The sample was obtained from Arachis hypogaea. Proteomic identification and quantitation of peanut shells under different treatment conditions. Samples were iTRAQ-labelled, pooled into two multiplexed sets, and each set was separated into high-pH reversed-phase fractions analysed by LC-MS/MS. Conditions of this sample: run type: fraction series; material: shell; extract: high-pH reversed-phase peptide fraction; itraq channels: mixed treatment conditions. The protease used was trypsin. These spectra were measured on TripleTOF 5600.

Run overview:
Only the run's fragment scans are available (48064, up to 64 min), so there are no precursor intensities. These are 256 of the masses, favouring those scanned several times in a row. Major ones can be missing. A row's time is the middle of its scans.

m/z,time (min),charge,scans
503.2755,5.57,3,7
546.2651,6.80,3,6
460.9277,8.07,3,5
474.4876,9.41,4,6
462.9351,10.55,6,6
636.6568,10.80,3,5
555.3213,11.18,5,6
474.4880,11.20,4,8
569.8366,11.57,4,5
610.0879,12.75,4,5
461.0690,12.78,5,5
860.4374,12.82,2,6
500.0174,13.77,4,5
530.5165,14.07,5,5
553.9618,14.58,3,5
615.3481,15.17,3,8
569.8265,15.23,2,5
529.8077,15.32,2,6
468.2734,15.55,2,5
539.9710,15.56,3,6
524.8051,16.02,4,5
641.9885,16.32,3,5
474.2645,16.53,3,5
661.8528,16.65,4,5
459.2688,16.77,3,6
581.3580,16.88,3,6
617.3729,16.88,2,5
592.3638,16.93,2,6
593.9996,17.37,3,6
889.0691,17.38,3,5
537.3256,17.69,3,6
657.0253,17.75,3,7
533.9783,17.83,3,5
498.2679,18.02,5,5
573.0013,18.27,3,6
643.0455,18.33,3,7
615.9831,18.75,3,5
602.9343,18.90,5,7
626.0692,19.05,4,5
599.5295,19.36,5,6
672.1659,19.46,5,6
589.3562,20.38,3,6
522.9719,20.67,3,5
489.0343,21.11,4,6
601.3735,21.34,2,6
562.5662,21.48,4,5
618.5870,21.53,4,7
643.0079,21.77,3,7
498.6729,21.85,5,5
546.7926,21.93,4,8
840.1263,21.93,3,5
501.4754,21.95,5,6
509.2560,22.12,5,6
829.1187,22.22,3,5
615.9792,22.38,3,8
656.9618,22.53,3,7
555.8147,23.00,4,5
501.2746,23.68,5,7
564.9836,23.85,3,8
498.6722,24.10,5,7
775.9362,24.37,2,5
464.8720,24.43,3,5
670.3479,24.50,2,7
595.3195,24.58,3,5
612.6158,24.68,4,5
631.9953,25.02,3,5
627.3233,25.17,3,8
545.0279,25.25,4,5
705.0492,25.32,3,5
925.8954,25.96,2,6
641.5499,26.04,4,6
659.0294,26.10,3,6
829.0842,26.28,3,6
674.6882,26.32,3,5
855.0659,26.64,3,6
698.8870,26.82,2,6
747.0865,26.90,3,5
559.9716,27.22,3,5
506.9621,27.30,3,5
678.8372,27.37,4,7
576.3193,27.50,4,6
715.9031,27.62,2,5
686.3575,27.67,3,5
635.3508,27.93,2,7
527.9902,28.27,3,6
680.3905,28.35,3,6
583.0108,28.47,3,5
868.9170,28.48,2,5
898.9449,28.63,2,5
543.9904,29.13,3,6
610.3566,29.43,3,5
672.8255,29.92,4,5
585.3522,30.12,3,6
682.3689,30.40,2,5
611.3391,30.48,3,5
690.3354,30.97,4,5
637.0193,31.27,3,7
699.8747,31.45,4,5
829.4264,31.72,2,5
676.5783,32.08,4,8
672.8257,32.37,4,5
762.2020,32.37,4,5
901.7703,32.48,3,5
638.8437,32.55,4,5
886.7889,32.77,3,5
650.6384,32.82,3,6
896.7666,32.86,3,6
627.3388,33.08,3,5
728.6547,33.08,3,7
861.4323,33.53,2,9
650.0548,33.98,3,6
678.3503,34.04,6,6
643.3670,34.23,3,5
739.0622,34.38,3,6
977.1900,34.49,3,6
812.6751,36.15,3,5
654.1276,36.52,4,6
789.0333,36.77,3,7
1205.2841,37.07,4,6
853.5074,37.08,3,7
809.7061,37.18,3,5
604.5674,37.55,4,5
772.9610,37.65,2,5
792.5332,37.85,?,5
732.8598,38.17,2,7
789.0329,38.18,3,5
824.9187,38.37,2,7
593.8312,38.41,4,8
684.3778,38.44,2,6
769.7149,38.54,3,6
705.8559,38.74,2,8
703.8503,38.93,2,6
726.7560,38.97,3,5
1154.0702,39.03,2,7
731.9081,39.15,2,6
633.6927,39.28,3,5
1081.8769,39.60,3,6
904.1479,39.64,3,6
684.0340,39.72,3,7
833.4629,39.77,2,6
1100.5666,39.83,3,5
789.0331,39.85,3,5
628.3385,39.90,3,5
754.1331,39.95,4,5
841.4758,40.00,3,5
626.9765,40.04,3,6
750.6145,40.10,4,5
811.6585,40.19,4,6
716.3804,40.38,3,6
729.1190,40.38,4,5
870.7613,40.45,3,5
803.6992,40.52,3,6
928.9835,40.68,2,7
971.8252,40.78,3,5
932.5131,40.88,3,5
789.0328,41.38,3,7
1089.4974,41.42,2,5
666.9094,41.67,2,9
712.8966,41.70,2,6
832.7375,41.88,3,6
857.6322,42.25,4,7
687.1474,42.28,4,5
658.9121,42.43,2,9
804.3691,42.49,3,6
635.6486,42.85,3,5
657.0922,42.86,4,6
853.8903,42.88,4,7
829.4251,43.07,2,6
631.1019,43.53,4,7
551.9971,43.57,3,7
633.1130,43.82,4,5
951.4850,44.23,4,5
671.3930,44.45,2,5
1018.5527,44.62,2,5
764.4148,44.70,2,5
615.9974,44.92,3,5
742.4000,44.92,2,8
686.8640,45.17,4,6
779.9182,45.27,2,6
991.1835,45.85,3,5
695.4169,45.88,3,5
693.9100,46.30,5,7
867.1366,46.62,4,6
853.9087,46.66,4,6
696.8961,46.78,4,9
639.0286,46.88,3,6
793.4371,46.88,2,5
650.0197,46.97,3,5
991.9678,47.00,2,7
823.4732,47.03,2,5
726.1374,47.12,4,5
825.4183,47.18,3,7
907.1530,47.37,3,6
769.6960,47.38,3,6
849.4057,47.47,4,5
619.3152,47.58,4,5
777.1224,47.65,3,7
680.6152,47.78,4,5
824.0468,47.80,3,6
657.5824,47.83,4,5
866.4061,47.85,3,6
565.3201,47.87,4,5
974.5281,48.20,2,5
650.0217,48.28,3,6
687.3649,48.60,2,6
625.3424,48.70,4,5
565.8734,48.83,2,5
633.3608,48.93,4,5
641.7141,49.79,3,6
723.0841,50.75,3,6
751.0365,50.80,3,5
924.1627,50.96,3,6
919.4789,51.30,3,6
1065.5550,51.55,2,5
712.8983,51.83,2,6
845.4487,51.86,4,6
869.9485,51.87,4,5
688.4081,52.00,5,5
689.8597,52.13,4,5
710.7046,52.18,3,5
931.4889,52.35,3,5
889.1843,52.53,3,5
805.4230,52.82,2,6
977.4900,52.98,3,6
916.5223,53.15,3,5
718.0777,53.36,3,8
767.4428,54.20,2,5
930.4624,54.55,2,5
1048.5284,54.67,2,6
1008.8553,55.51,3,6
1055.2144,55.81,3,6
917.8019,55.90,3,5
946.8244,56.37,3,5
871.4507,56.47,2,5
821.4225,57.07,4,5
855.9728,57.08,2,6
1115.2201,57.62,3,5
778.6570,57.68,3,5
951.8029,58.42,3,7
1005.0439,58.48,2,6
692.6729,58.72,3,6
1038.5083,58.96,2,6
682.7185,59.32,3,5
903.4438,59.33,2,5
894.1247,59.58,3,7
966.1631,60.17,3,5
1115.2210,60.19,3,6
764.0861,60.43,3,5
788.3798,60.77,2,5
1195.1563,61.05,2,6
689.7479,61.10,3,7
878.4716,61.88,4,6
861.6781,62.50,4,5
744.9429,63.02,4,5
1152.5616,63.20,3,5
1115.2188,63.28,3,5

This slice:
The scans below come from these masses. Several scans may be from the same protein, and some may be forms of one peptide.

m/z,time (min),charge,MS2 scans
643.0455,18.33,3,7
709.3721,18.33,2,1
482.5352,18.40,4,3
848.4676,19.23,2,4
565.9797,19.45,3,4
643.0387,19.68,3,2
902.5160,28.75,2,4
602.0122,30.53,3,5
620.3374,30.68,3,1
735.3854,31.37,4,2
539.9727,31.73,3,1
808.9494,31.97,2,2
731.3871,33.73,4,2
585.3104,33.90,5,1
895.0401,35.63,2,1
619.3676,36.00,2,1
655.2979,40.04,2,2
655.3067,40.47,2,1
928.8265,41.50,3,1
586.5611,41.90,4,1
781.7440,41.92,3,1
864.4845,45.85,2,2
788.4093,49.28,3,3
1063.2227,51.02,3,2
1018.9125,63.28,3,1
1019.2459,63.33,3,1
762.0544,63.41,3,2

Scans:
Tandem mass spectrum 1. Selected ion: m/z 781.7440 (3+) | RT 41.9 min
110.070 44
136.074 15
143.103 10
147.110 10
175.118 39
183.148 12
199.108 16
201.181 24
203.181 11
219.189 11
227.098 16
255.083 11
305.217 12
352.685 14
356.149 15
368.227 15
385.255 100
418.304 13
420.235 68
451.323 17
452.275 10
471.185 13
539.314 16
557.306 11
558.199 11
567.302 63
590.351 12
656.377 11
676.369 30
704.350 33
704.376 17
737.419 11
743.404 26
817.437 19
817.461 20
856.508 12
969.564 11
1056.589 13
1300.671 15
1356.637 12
Explained peaks:
ion	m/z
y1 +R	175.118
y3 +PL	385.255
y5 +GD	557.306
y6 +V	656.377
y7 +S	743.404
y9 +LL	969.564
y10 +S	1056.589
y12 +ED	1300.671
b1 +[iTRAQ8plex]-D	420.235
b2 +F	567.302
b3 +H	704.376
b3^2	352.685
b4 +L	817.461
y3-NH3	368.227
b9-H2O	1356.637
a2	539.314
a3	676.369
int PEEDS	558.199
Imm-H	110.070
What it could be: {"[iTRAQ8plex]-DFHLPEEDSLLSVGDPLR": 0.99}

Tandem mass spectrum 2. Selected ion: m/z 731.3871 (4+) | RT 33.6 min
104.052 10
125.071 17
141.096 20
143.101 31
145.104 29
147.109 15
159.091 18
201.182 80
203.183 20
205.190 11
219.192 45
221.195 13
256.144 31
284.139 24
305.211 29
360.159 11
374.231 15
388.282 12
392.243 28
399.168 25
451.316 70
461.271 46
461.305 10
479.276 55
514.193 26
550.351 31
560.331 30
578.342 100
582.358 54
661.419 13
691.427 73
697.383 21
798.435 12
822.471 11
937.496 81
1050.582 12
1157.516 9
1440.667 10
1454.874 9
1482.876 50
Explained peaks:
ion	m/z
y1 +K[iTRAQ8plex]	451.316
y2 +M	582.358
y3 +D	697.383
y4 +T	798.435
y7 +DDE	1157.516
y9 +PW	1440.667
b1 +[iTRAQ8plex]-S	392.243
b2 +S	479.276
b3 +V	578.342
b4 +L	691.427
b5 +M	822.471
b6 +D	937.496
b7 +I	1050.582
b8 +K[iTRAQ8plex]	1482.876
b2-H2O	461.271
b3-H2O	560.331
a3	550.351
a8	1454.874
int PW-CO	256.144
int PW	284.139
int LMD	360.159
int PWD	399.168
int PWDD	514.193
int DIK[iTRAQ8plex]	661.419
Imm-M	104.052
Imm-W	159.091
intact tag	305.211
What it could be: {"[iTRAQ8plex]-SSVLMDIK[iTRAQ8plex]PWDDETDMK[iTRAQ8plex]": 0.99}

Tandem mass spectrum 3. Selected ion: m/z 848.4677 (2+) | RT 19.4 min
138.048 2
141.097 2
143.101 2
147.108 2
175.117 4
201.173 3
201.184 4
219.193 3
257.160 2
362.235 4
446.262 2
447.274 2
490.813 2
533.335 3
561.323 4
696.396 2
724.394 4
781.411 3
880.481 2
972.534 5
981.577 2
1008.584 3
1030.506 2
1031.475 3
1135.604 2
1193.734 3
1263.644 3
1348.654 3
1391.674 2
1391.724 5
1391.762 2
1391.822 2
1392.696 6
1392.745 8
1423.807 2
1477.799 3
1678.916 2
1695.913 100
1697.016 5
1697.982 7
Explained peaks:
ion	m/z
y1 +R	175.117
y4 +TAV	446.262
y9	972.534
y10 +Y	1135.604
y11 +Q	1263.644
b1 +[iTRAQ8plex]-G	362.235
b3 +AQ	561.323
b4 +Y	724.394
b5 +G	781.411
b6 +V	880.481
y2-NH3	257.160
a3	533.335
a4	696.396
p	1695.913
What it could be: {"[iTRAQ8plex]-GAQYGVQIETAVR": 0.90}

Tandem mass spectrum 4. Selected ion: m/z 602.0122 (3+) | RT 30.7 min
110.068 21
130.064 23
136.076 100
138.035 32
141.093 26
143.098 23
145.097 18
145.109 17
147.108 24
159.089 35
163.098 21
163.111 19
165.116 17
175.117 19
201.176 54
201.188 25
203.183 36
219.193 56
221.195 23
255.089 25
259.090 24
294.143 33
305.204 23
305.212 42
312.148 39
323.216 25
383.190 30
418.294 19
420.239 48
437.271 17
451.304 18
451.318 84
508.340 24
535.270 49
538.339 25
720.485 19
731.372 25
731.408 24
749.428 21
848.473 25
Explained peaks:
ion	m/z
y1 +K[iTRAQ8plex]	451.318
b1 +[iTRAQ8plex]-D	420.239
b2 +D	535.270
b5 +LTV	848.473
Imm-Y	136.076
intact tag	305.212
What it could be: {"[iTRAQ8plex]-DDLTVYAALSK[iTRAQ8plex]": 0.90}

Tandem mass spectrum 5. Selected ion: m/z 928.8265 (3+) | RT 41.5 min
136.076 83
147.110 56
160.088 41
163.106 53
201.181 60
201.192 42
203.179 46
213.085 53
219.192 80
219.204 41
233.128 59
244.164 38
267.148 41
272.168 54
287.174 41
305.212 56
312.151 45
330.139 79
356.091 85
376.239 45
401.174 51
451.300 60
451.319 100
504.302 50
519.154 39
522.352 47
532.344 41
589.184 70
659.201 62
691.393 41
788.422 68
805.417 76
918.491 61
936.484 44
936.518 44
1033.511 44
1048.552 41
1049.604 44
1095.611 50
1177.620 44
Explained peaks:
ion	m/z
y1 +K[iTRAQ8plex]	451.319
y2 +A	522.352
y7	1095.611
b3 +[iTRAQ8plex]-AAG	504.302
b5 +WD	805.417
b6 +L	918.491
b7 +D	1033.511
int PDV	312.151
Imm-Y	136.076
intact tag	305.212
What it could be: {"[iTRAQ8plex]-AAGWDLDAAANSIEPDVVYAK[iTRAQ8plex]": 0.90}

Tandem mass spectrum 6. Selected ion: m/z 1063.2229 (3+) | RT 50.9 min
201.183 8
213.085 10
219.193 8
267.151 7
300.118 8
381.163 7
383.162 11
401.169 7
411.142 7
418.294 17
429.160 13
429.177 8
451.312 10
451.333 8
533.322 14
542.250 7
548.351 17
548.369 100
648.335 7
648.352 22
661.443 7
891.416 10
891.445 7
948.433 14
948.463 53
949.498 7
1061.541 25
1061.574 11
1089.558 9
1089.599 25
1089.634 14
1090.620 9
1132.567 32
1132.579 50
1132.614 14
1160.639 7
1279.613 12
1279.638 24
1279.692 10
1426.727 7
Explained peaks: no ion series assigned
What it could be: unassigned

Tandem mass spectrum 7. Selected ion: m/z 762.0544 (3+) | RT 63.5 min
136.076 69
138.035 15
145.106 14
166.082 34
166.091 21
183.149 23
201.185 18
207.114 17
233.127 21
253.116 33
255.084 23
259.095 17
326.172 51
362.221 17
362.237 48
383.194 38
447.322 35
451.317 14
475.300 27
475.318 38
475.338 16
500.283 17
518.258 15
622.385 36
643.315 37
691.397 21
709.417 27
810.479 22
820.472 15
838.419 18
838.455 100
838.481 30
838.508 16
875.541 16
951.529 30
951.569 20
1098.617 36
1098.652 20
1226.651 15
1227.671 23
Explained peaks:
ion	m/z
y2 +SF	253.116
b1 +[iTRAQ8plex]-G	362.237
b2 +I	475.318
b3 +F	622.385
b4 +S	709.417
b5 +E	838.455
b6 +L	951.529
b7 +F	1098.617
b8 +Q	1226.651
b4-H2O	691.397
a2	447.322
int PLD	326.172
int GPLD	383.194
int ELFQ	518.258
Imm-Y	136.076
What it could be: {"[iTRAQ8plex]-GIFSELFQPYGPLDYSF": 0.99}

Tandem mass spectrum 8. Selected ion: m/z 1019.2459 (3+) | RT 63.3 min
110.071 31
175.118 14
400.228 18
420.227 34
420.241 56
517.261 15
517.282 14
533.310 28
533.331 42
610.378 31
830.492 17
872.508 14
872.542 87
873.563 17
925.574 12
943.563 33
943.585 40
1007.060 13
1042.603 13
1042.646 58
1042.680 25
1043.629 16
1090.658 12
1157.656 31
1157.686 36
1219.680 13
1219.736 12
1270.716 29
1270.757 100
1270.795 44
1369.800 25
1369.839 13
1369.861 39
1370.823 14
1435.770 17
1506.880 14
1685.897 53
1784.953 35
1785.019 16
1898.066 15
Explained peaks:
ion	m/z
y1 +R	175.118
y7	872.542
y9 +GI	1042.646
y10 +D	1157.656
y11 +I	1270.757
y12 +V	1369.839
y13 +H	1506.880
b1 +[iTRAQ8plex]-D	420.241
b2 +L	533.331
b5 +PVT	830.492
b6 +I	943.585
b7 +F	1090.658
b8 +E	1219.680
b10 +SE	1435.770
b12 +LH	1685.897
b13 +V	1784.953
b14 +I	1898.066
b15^2 +D	1007.060
b6-H2O	925.574
Imm-H	110.071
What it could be: {"[iTRAQ8plex]-DLPVTIFESELHVIDGIPQLIFVR selected as M+1": 0.99}

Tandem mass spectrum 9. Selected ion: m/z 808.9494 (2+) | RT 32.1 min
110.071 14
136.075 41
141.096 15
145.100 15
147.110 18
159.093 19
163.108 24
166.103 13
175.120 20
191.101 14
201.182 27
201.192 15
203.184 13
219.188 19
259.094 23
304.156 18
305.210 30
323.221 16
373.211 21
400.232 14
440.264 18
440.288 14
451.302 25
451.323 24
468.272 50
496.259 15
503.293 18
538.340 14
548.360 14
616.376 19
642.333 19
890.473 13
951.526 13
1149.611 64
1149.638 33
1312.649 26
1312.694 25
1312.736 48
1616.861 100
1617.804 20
Explained peaks:
ion	m/z
y1 +R	175.120
y4 +SFS	496.259
y9	951.526
y11 +PT	1149.638
b1 +[iTRAQ8plex]-Y	468.272
a1	440.288
Imm-Y	136.075
What it could be: {"[iTRAQ8plex]-YPTSIAALSFSR": 0.90}

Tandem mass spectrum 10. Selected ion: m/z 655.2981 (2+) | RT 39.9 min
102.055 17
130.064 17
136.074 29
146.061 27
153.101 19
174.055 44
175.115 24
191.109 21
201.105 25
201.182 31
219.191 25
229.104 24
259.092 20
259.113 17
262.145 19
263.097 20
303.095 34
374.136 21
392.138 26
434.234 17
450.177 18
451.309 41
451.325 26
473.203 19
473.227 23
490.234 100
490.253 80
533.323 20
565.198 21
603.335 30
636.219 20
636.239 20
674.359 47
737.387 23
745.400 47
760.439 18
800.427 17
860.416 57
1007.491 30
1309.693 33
Explained peaks:
ion	m/z
y4	490.253
y5 +I	603.335
y6 +A	674.359
y7 +A	745.400
y8 +D	860.416
y9 +F	1007.491
b1 +[Acetyl]-M	174.055
b2 +E	303.095
b3 +F	450.177
b4 +D	565.198
b5 +A	636.239
y4-NH3	473.227
a1	146.061
Imm-E	102.055
What it could be: {"[Acetyl]-MEFDAAIPMSR": 0.99}

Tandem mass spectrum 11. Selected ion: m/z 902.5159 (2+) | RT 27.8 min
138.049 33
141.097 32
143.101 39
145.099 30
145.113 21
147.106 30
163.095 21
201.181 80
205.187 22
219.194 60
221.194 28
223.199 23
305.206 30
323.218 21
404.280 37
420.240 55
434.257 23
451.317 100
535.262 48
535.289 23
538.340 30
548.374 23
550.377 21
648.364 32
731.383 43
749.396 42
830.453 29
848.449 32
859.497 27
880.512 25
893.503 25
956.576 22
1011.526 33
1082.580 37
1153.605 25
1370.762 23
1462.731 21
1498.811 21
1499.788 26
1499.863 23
The same neutral mass as scan 4, at another charge, but 3 min earlier. Recurring here: scan 4's b1, b2 and y1.
Explained peaks:
ion	m/z
y1 +K[iTRAQ8plex]	451.317
y2 +S	538.340
y6	956.576
b1 +[iTRAQ8plex]-D	420.240
b2 +D	535.262
b4 +LT	749.396
b6 +VY	1011.526
b7 +A	1082.580
b8 +A	1153.605
b4-H2O	731.383
b5-H2O	830.453
p-H2O^2	893.503
What it could be: {"[iTRAQ8plex]-DDLTVYAALSK[iTRAQ8plex]": 0.99}

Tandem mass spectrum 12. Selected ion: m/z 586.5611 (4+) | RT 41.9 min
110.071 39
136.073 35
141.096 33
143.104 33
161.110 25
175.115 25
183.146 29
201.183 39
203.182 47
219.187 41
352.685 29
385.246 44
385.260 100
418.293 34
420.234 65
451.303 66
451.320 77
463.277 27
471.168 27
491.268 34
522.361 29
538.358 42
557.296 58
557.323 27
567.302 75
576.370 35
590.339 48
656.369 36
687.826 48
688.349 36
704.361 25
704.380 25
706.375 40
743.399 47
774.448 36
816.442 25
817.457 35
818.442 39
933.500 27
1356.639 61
Same neutral mass as scan 1, at another charge and at about the same time. The peaks in common include that scan's b3, b3^2, b4, y1, y3, y5, y6 and y7.
Explained peaks:
ion	m/z
y1 +R	175.115
y3 +PL	385.260
y5 +GD	557.296
y6 +V	656.369
y7 +S	743.399
b1 +[iTRAQ8plex]-D	420.234
b2 +F	567.302
b3 +H	704.361
b3^2	352.685
b4 +L	817.457
b9^2	687.826
b9-H2O	1356.639
int PEED	471.168
Imm-H	110.071
What it could be: {"[iTRAQ8plex]-DFHLPEEDSLLSVGDPLR": 0.99}

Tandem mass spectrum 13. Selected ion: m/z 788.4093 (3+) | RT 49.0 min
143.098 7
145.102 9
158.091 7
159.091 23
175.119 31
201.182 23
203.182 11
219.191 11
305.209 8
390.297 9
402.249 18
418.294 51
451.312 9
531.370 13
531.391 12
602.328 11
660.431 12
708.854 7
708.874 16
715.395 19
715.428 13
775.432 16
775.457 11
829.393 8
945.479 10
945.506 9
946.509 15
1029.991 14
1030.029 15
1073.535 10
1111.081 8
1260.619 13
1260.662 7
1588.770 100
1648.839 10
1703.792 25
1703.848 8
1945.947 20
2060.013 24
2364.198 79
Explained peaks:
ion	m/z
y1 +R	175.119
y3 +NL	402.249
y5 +AE	602.328
y6 +I	715.428
y8 +TE	945.506
y10 +WE	1260.619
y11^2 +R	708.874
y13 +GD	1588.770
y14 +N[Deamidated]	1703.792
y16 +LE	1945.947
b1 +[iTRAQ8plex]-L	418.294
b2 +L	531.391
b3 +E	660.431
b4 +N[Deamidated]	775.457
b11	1648.839
y1-NH3	158.091
b15-NH3^2	1029.991
a1	390.297
Imm-W	159.091
What it could be: {"[iTRAQ8plex]-LLEN[Deamidated]GDRWETEIAENLR": 0.95}

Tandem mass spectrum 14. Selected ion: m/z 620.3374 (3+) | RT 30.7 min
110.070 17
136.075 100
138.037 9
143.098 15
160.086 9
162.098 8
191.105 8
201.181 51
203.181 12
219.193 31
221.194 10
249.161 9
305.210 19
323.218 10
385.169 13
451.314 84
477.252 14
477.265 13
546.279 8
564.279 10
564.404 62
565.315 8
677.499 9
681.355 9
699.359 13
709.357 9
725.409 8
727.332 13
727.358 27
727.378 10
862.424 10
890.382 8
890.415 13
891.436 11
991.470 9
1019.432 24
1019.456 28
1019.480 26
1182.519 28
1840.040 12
Explained peaks:
ion	m/z
y1 +K[iTRAQ8plex]	451.314
y2 +L	564.404
y3 +L	677.499
b2 +[iTRAQ8plex]-GD	477.265
b4 +SY	727.358
b5 +Y	890.415
b6 +E	1019.456
b7 +Y	1182.519
b3-H2O	546.279
b4-H2O	709.357
a4	699.359
a5	862.424
a6	991.470
Imm-Y	136.075
intact tag	305.210
What it could be: {"[iTRAQ8plex]-GDSYYEYLLK[iTRAQ8plex]": 0.99}

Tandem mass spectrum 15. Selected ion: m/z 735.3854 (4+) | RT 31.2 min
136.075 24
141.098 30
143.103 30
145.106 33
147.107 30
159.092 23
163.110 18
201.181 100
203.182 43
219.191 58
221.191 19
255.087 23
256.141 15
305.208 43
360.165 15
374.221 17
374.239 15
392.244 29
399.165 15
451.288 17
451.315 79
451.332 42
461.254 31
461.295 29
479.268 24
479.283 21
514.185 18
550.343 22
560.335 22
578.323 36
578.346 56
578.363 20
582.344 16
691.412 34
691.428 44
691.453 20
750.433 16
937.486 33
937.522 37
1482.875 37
Relative to scan 2, this peptide measures about 15.99 Da heavier. Recurring here: that scan's b1, b2, b3, b4, b6, b8 and y1.
Explained peaks:
ion	m/z
y1 +K[iTRAQ8plex]	451.315
b1 +[iTRAQ8plex]-S	392.244
b2 +S	479.283
b3 +V	578.346
b4 +L	691.428
b6 +MD	937.486
b8 +IK[iTRAQ8plex]	1482.875
y4-CH4SO	750.433
b3-H2O	560.335
a2	451.288
a3	550.343
int PWD	399.165
Imm-W	159.092
What it could be: {"[iTRAQ8plex]-SSVLMDIK[iTRAQ8plex]PWDDETDM[Oxidation]K[iTRAQ8plex]": 0.90}

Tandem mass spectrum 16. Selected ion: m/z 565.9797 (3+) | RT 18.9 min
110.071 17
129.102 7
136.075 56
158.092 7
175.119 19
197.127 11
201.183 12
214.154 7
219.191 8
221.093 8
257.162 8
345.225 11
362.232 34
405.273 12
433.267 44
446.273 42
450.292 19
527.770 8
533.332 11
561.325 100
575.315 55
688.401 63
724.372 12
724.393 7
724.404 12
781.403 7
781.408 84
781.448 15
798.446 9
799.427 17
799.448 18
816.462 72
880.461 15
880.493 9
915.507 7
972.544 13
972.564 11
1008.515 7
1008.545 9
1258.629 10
Same neutral mass as scan 3, in a different charge state and at about the same time. The peaks in common include that scan's b1, b3, b4, b5, b6, y1, y4 and y9.
Explained peaks:
ion	m/z
y1 +R	175.119
y3 +AV	345.225
y4 +T	446.273
y5 +E	575.315
y6 +I	688.401
y7 +Q	816.462
y9 +GV	972.544
b1 +[iTRAQ8plex]-G	362.232
b2 +A	433.267
b3 +Q	561.325
b4 +Y	724.393
b5 +G	781.408
b6 +V	880.493
b7 +Q	1008.545
y1-NH3	158.092
y2-NH3	257.162
y7-H2O	798.446
y7-NH3	799.427
a2	405.273
a3	533.332
int YG	221.093
Imm-Y	136.075
What it could be: {"[iTRAQ8plex]-GAQYGVQIETAVR": 0.99}

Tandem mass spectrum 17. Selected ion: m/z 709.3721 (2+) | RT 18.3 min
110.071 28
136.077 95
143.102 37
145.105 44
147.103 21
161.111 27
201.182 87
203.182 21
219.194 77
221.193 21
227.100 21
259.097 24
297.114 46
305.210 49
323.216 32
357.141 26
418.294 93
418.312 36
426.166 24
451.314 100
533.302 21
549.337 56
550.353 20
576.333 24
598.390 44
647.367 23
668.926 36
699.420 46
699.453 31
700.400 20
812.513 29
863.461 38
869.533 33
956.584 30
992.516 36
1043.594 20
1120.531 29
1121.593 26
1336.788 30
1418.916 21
Explained peaks:
ion	m/z
y1 +K[iTRAQ8plex]	451.314
y4 +LTF	812.513
y5 +G	869.533
y7 +SS	1043.594
b4-H2O	357.141
intact tag	305.210
What it could be: {"[Acetyl]-ASSSSSGLTFK[iTRAQ8plex]": 0.99}

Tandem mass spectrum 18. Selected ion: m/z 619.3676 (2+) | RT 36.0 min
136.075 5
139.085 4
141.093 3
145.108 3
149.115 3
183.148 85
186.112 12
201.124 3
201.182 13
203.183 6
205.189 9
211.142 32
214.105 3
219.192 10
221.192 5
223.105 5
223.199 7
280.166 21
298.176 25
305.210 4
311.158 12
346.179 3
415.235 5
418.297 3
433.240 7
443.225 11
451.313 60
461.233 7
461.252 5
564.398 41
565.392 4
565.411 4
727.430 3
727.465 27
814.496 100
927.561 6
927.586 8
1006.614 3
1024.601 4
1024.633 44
Explained peaks: no ion series assigned
What it could be: no peptide assigned

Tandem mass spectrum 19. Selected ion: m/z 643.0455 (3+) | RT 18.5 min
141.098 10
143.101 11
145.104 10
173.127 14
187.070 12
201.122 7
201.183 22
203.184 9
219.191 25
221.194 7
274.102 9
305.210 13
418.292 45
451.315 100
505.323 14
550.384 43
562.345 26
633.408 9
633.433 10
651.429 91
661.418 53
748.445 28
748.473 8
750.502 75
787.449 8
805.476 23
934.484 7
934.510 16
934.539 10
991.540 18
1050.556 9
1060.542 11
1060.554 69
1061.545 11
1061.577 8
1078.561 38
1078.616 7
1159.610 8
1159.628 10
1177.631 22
Explained peaks:
ion	m/z
y1 +K[iTRAQ8plex]	451.315
y2 +V	550.384
y3 +T	651.429
y4 +V	750.502
b1 +[iTRAQ8plex]-I	418.292
b2 +S	505.323
b3 +G	562.345
b4 +V	661.418
b5 +S	748.445
b6 +G	805.476
b7 +E	934.510
b8 +G	991.540
b9 +S	1078.561
b10 +V	1177.631
y3-H2O	633.433
b6-H2O	787.449
b9-H2O	1060.554
b10-H2O	1159.628
int VT-CO	173.127
int GE	187.070
int VT	201.122
int SGE	274.102
intact tag	305.210
What it could be: {"[iTRAQ8plex]-ISGVSGEGSVVTVK[iTRAQ8plex]": 0.99}

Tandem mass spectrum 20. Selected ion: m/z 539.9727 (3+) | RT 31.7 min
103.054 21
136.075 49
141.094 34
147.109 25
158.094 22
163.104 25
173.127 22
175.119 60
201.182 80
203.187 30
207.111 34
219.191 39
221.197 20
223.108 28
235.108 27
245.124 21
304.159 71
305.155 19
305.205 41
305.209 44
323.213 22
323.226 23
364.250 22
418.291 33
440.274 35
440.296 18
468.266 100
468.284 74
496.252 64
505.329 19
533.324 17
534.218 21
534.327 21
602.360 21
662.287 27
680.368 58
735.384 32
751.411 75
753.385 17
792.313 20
Explained peaks:
ion	m/z
y1 +R	175.119
y4 +SFS	496.252
y6 +AL	680.368
y7 +A	751.411
y1-NH3	158.094
y2-NH3	245.124
Imm-Y	136.075
What it could be: {"[iTRAQ8plex]-YPTSIAALSFSR selected as M+1": 0.85}

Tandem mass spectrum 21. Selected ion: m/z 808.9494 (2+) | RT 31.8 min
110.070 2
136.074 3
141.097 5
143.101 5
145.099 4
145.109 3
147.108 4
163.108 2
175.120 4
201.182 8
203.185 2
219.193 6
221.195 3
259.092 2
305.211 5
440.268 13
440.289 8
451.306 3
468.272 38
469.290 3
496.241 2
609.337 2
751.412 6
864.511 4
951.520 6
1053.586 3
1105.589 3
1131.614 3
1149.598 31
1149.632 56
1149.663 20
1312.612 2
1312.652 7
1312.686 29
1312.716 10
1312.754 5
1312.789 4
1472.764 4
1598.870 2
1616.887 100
Same precursor as scan 9 and at about the same time. The peaks in common include scan 9's b1, y1, y9 and y11.
Explained peaks:
ion	m/z
y1 +R	175.120
y5	609.337
y7 +AA	751.412
y9 +SI	951.520
y11 +PT	1149.632
b1 +[iTRAQ8plex]-Y	468.272
y11-H2O	1131.614
a1	440.289
Imm-Y	136.074
intact tag	305.211
What it could be: {"[iTRAQ8plex]-YPTSIAALSFSR": 0.99}

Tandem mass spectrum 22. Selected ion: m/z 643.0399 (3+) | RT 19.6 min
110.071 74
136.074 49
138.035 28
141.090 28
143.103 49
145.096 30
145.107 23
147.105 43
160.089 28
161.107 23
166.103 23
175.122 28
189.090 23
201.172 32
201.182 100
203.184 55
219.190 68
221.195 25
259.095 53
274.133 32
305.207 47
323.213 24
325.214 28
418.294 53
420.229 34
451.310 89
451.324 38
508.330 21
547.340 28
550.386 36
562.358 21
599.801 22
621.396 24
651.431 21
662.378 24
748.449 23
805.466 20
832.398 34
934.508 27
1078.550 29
The same precursor as scan 19. Shared peaks include scan 19's b3, b5, b6, b7, b9, y1, y2 and y3.
Explained peaks:
ion	m/z
y1 +K[iTRAQ8plex]	451.324
y2 +V	550.386
y3 +T	651.431
b1 +[iTRAQ8plex]-I	418.294
b3 +SG	562.358
b5 +VS	748.449
b6 +G	805.466
b7 +E	934.508
b9 +GS	1078.550
What it could be: {"[iTRAQ8plex]-ISGVSGEGSVVTVK[iTRAQ8plex]": 0.90}

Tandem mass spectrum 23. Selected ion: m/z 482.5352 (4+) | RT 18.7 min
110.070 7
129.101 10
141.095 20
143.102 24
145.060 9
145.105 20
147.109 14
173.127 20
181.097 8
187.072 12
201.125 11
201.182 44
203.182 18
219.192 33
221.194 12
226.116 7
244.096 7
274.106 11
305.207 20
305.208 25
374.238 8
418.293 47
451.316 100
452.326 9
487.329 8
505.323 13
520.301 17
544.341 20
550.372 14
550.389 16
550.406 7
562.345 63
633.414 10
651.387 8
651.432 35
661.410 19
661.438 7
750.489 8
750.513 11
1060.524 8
The same neutral mass as scan 19, in a different charge state and at about the same time. Shared peaks include that scan's b1, b2, b3, b4, y1, y2, y3 and y4.
Explained peaks:
ion	m/z
y1 +K[iTRAQ8plex]	451.316
y2 +V	550.389
y3 +T	651.432
y4 +V	750.513
b1 +[iTRAQ8plex]-I	418.293
b2 +S	505.323
b3 +G	562.345
b4 +V	661.410
y3-H2O	633.414
b3-H2O	544.341
int SG	145.060
int GE	187.072
intact tag	305.208
What it could be: {"[iTRAQ8plex]-ISGVSGEGSVVTVK[iTRAQ8plex]": 0.99}

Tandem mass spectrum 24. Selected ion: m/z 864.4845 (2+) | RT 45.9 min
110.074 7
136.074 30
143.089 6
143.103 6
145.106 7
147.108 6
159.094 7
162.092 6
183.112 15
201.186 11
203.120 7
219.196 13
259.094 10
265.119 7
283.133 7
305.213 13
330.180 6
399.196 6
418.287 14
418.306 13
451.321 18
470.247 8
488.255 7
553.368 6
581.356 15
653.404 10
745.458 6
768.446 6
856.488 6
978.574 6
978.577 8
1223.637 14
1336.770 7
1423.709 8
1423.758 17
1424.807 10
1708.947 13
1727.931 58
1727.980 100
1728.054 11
Explained peaks:
ion	m/z
y10	1223.637
intact tag	305.213
What it could be: {"[iTRAQ8plex]-SINTLFLTEMVR": 0.60}

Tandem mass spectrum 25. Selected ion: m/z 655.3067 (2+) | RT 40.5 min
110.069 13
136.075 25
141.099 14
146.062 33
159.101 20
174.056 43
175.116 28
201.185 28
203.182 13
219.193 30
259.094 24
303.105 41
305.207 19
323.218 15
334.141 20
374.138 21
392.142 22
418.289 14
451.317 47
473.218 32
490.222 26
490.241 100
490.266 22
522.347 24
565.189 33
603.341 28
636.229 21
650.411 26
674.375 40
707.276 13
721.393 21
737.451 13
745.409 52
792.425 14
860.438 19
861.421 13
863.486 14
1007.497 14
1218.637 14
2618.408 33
The same precursor as scan 10. Recurring here: that scan's b1, b4, b5, y4, y6, y7 and y9.
Explained peaks:
ion	m/z
y1 +R	175.116
y4 +PMS	490.241
y6 +AI	674.375
y7 +A	745.409
y8 +D	860.438
y9 +F	1007.497
b1 +[Acetyl]-M	174.056
b2 +E	303.105
b4 +FD	565.189
b5 +A	636.229
b6 +A	707.276
y4-NH3	473.218
a1	146.062
int FDA	334.141
int EFD	392.142
What it could be: {"[Acetyl]-MEFDAAIPMSR": 0.90}

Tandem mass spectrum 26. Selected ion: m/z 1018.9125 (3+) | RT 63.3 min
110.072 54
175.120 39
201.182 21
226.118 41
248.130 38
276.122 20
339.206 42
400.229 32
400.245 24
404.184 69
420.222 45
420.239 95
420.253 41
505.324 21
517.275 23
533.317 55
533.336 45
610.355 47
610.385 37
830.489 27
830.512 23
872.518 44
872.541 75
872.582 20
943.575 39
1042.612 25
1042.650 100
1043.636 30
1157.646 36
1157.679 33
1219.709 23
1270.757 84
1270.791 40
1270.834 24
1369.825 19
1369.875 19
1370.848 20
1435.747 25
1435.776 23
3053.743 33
Explained peaks:
ion	m/z
y1 +R	175.120
y7	872.541
y9 +GI	1042.650
y10 +D	1157.679
y11 +I	1270.757
y12 +V	1369.825
b1 +[iTRAQ8plex]-D	420.239
b2 +L	533.317
b5 +PVT	830.489
b6 +I	943.575
b8 +FE	1219.709
b10 +SE	1435.776
a2	505.324
int PQ	226.118
int IPQ	339.206
Imm-H	110.072
What it could be: {"[iTRAQ8plex]-DLPVTIFESELHVIDGIPQLIFVR": 0.99}

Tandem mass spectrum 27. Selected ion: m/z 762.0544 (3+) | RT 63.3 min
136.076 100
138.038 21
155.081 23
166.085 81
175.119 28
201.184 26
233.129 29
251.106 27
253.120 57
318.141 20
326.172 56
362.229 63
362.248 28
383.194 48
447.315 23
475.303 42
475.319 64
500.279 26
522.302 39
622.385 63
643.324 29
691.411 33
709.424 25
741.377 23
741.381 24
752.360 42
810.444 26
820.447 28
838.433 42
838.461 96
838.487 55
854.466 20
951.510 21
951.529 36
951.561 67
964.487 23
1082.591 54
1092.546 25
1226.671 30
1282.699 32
Same precursor as scan 7 and at about the same time. The peaks in common include scan 7's b1, b2, b3, b4, b5, b8 and y2.
Explained peaks:
ion	m/z
y1 +F	166.085
y2 +S	253.120
b1 +[iTRAQ8plex]-G	362.229
b2 +I	475.319
b3 +F	622.385
b4 +S	709.424
b5 +E	838.461
b6 +L	951.561
b8 +FQ	1226.671
b4-H2O	691.411
b5-H2O	820.447
a2	447.315
int GP	155.081
int PLD	326.172
int GPLD	383.194
Imm-Y	136.076
What it could be: {"[iTRAQ8plex]-GIFSELFQPYGPLDYSF": 0.99}

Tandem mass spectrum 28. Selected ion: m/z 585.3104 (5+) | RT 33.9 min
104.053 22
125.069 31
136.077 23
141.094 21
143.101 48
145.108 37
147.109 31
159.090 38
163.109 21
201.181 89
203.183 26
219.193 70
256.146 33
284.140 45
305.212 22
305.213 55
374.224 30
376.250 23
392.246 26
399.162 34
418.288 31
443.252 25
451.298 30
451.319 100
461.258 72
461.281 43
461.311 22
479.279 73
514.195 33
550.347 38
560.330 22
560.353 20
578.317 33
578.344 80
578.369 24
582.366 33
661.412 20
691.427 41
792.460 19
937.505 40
The same neutral mass as scan 2, at another charge and at about the same time. Recurring here: scan 2's b1, b2, b3, b4, b6, y1 and y2.
Explained peaks:
ion	m/z
y1 +K[iTRAQ8plex]	451.319
y2 +M	582.366
b1 +[iTRAQ8plex]-S	392.246
b2 +S	479.279
b3 +V	578.344
b4 +L	691.427
b6 +MD	937.505
b2-H2O	461.258
b3-H2O	560.330
a3	550.347
int PWDD	514.195
int MDIK[iTRAQ8plex]	792.460
Imm-M	104.053
Imm-W	159.090
intact tag	305.213
What it could be: {"[iTRAQ8plex]-SSVLMDIK[iTRAQ8plex]PWDDETDMK[iTRAQ8plex]": 0.90}

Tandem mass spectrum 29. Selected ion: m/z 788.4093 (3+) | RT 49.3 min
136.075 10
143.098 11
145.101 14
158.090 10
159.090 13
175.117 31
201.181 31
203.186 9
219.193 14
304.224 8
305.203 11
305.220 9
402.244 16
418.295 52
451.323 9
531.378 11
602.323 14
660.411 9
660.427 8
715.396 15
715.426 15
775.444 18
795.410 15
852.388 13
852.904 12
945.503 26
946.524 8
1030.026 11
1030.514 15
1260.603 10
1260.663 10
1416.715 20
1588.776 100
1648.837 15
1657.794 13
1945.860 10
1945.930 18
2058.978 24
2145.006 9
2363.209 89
The same precursor as scan 13 and at about the same time. The peaks in common include that scan's b11, y1, y3, y5, y8, y10, y13 and y16.
Explained peaks:
ion	m/z
y1 +R	175.117
y3 +NL	402.244
y5 +AE	602.323
y6 +I	715.396
y8 +TE	945.503
y10 +WE	1260.603
y11 +R	1416.715
y13 +GD	1588.776
y14^2 +N[Deamidated]	852.388
y16 +LE	1945.930
b1 +[iTRAQ8plex]-L	418.295
b2 +L	531.378
b3 +E	660.427
b4 +N[Deamidated]	775.444
b11	1648.837
y1-NH3	158.090
b15-NH3	2058.978
p	2363.209
Imm-W	159.090
What it could be: {"[iTRAQ8plex]-LLEN[Deamidated]GDRWETEIAENLR": 0.98}

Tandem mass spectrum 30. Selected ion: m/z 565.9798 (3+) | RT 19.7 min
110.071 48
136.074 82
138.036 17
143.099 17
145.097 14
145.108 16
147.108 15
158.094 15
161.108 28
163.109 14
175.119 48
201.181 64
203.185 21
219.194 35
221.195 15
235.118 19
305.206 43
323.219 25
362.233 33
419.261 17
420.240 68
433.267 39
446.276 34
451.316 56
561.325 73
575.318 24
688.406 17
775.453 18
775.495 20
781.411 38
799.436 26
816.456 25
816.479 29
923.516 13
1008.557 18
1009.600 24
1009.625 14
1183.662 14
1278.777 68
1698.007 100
The same precursor as scan 16. Recurring here: that scan's b3, b5, b7, y1, y4, y5, y6 and y7.
Explained peaks:
ion	m/z
y1 +R	175.119
y4 +TAV	446.276
y5 +E	575.318
y6 +I	688.406
y7 +Q	816.456
b1 +[iTRAQ8plex]-G	362.233
b2 +A	433.267
b3 +Q	561.325
b5 +YG	781.411
b7 +VQ	1008.557
y1-NH3	158.094
y7-NH3	799.436
Imm-Y	136.074
What it could be: {"[iTRAQ8plex]-GAQYGVQIETAVR": 0.99}

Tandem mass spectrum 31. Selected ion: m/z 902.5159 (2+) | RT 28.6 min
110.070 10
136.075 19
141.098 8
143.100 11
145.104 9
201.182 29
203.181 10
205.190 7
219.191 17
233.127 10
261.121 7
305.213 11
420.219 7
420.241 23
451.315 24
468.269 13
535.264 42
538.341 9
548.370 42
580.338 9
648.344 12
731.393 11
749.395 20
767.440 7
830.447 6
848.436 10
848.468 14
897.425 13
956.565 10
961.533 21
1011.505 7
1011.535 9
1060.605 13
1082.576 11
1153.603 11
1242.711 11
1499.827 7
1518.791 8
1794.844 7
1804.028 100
Same precursor as scan 11. Shared peaks include scan 11's b2, b4, b6, b7, b8, y1, y2 and y6.
Explained peaks:
ion	m/z
y1 +K[iTRAQ8plex]	451.315
y2 +S	538.341
y6	956.565
b1 +[iTRAQ8plex]-D	420.241
b2 +D	535.264
b3 +L	648.344
b4 +T	749.395
b5 +V	848.468
b6 +Y	1011.535
b7 +A	1082.576
b8 +A	1153.603
b4-H2O	731.393
b5-H2O	830.447
p	1804.028
Imm-Y	136.075
intact tag	305.213
What it could be: {"[iTRAQ8plex]-DDLTVYAALSK[iTRAQ8plex]": 0.99}

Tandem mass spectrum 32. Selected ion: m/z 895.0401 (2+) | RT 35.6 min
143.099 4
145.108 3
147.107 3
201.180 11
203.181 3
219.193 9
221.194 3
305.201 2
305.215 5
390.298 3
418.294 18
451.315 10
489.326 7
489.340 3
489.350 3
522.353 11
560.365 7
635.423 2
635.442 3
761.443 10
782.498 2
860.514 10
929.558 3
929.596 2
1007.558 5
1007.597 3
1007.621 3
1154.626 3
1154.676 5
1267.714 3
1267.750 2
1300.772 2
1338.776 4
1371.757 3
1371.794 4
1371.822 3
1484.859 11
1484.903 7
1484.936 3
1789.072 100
Explained peaks:
ion	m/z
y1 +K[iTRAQ8plex]	451.315
y2 +A	522.353
y3 +I	635.442
y4 +F	782.498
y5 +F	929.558
y9	1300.772
y10 +A	1371.794
b1 +[iTRAQ8plex]-L	418.294
b2 +A	489.340
b3 +A	560.365
b5 +SN	761.443
b6 +V	860.514
b7 +F	1007.597
b9 +FI	1267.750
b10 +A	1338.776
a1	390.298
p	1789.072
intact tag	305.215
What it could be: {"[iTRAQ8plex]-LAASNVFFIAK[iTRAQ8plex]": 0.99}

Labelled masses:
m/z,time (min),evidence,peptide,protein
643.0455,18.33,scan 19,[iTRAQ8plex]-ISGVSGEGSVVTVK[iTRAQ8plex],Translation elongation factor EF1B beta/delta subunit guanine nucleotide exchange domain-containing protein (A0A444XCY9)
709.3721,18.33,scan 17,[Acetyl]-ASSSSSGLTFK[iTRAQ8plex],COP9 signalosome complex subunit 6 (A0A444XBF1)
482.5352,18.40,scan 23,[iTRAQ8plex]-ISGVSGEGSVVTVK[iTRAQ8plex],Translation elongation factor EF1B beta/delta subunit guanine nucleotide exchange domain-containing protein (A0A444XCY9)
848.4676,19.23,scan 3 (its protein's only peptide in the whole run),[iTRAQ8plex]-GAQYGVQIETAVR,Chi (rests on one peptide)
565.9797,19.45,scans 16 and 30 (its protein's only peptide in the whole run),[iTRAQ8plex]-GAQYGVQIETAVR,Chi (rests on one peptide)
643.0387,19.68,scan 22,[iTRAQ8plex]-ISGVSGEGSVVTVK[iTRAQ8plex],Translation elongation factor EF1B beta/delta subunit guanine nucleotide exchange domain-containing protein (A0A444XCY9)
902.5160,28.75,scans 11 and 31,[iTRAQ8plex]-DDLTVYAALSK[iTRAQ8plex],Translation elongation factor EF1B beta/delta subunit guanine nucleotide exchange domain-containing protein (A0A444XCY9)
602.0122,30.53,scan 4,[iTRAQ8plex]-DDLTVYAALSK[iTRAQ8plex],Translation elongation factor EF1B beta/delta subunit guanine nucleotide exchange domain-containing protein (A0A444XCY9)
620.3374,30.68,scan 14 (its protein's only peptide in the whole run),[iTRAQ8plex]-GDSYYEYLLK[iTRAQ8plex],"alpha-1,2-Mannosidase (A0A444WWL0) (rests on one peptide)"
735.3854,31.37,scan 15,[iTRAQ8plex]-SSVLMDIK[iTRAQ8plex]PWDDETDM[Oxidation]K[iTRAQ8plex],Translation elongation factor EF1B beta/delta subunit guanine nucleotide exchange domain-containing protein (A0A444XCY9)
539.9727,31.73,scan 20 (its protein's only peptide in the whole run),[iTRAQ8plex]-YPTSIAALSFSR selected as M+1,Mitotic checkpoint protein (A0A444XVH5) (rests on one peptide)
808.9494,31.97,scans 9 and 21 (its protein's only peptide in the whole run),[iTRAQ8plex]-YPTSIAALSFSR,Mitotic checkpoint protein (A0A444XVH5) (rests on one peptide)
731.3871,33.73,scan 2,[iTRAQ8plex]-SSVLMDIK[iTRAQ8plex]PWDDETDMK[iTRAQ8plex],Translation elongation factor EF1B beta/delta subunit guanine nucleotide exchange domain-containing protein (A0A444XCY9)
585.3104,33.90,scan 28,[iTRAQ8plex]-SSVLMDIK[iTRAQ8plex]PWDDETDMK[iTRAQ8plex],Translation elongation factor EF1B beta/delta subunit guanine nucleotide exchange domain-containing protein (A0A444XCY9)
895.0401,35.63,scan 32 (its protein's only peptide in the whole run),[iTRAQ8plex]-LAASNVFFIAK[iTRAQ8plex],Beta-adaptin-like protein (A0A445E2J5) (rests on one peptide)
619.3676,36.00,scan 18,no label,-
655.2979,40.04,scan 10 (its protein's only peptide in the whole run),[Acetyl]-MEFDAAIPMSR,C3H1-type domain-containing protein (A0A444ZRD5) (rests on one peptide)
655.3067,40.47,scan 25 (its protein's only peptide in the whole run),[Acetyl]-MEFDAAIPMSR,C3H1-type domain-containing protein (A0A444ZRD5) (rests on one peptide)
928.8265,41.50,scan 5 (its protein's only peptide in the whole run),[iTRAQ8plex]-AAGWDLDAAANSIEPDVVYAK[iTRAQ8plex],Uncharacterized protein (A0A445E9J8) (rests on one peptide)
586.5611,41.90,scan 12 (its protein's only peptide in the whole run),[iTRAQ8plex]-DFHLPEEDSLLSVGDPLR,Uncharacterized protein (A0A445DCW0) (rests on one peptide)
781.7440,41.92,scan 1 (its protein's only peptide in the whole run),[iTRAQ8plex]-DFHLPEEDSLLSVGDPLR,Uncharacterized protein (A0A445DCW0) (rests on one peptide)
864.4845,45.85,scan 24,[iTRAQ8plex]-SINTLFLTEMVR (uncertain),"4Fe-4S ferredoxin-type domain-containing protein (A0A444ZUQ4), if the peptide is right"
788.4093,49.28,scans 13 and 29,[iTRAQ8plex]-LLEN[Deamidated]GDRWETEIAENLR,4Fe-4S ferredoxin-type domain-containing protein (A0A444ZUQ4)
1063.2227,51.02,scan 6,no label,-
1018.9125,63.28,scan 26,[iTRAQ8plex]-DLPVTIFESELHVIDGIPQLIFVR,COP9 signalosome complex subunit 6 (A0A444XBF1)
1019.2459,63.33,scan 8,[iTRAQ8plex]-DLPVTIFESELHVIDGIPQLIFVR selected as M+1,COP9 signalosome complex subunit 6 (A0A444XBF1)
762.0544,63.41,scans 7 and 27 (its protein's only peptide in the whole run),[iTRAQ8plex]-GIFSELFQPYGPLDYSF,Flavin-containing monooxygenase (A0A445CXF2) (rests on one peptide)

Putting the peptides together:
- Scans 2, 4, 11, 15, 19, 22, 23, 28 and 31: 3 peptides of Translation elongation factor EF1B beta/delta subunit guanine nucleotide exchange domain-containing protein (Ahy_B09g095099, A0A444XCY9). These scans cover residues 41-51, 73-86 and 147-163 of its 235 residues.
- Scans 8, 17 and 26: 2 peptides of COP9 signalosome complex subunit 6 (Ahy_A05g021721, A0A444XBF1). These scans cover residues 2-12 and 142-165 of its 307 residues.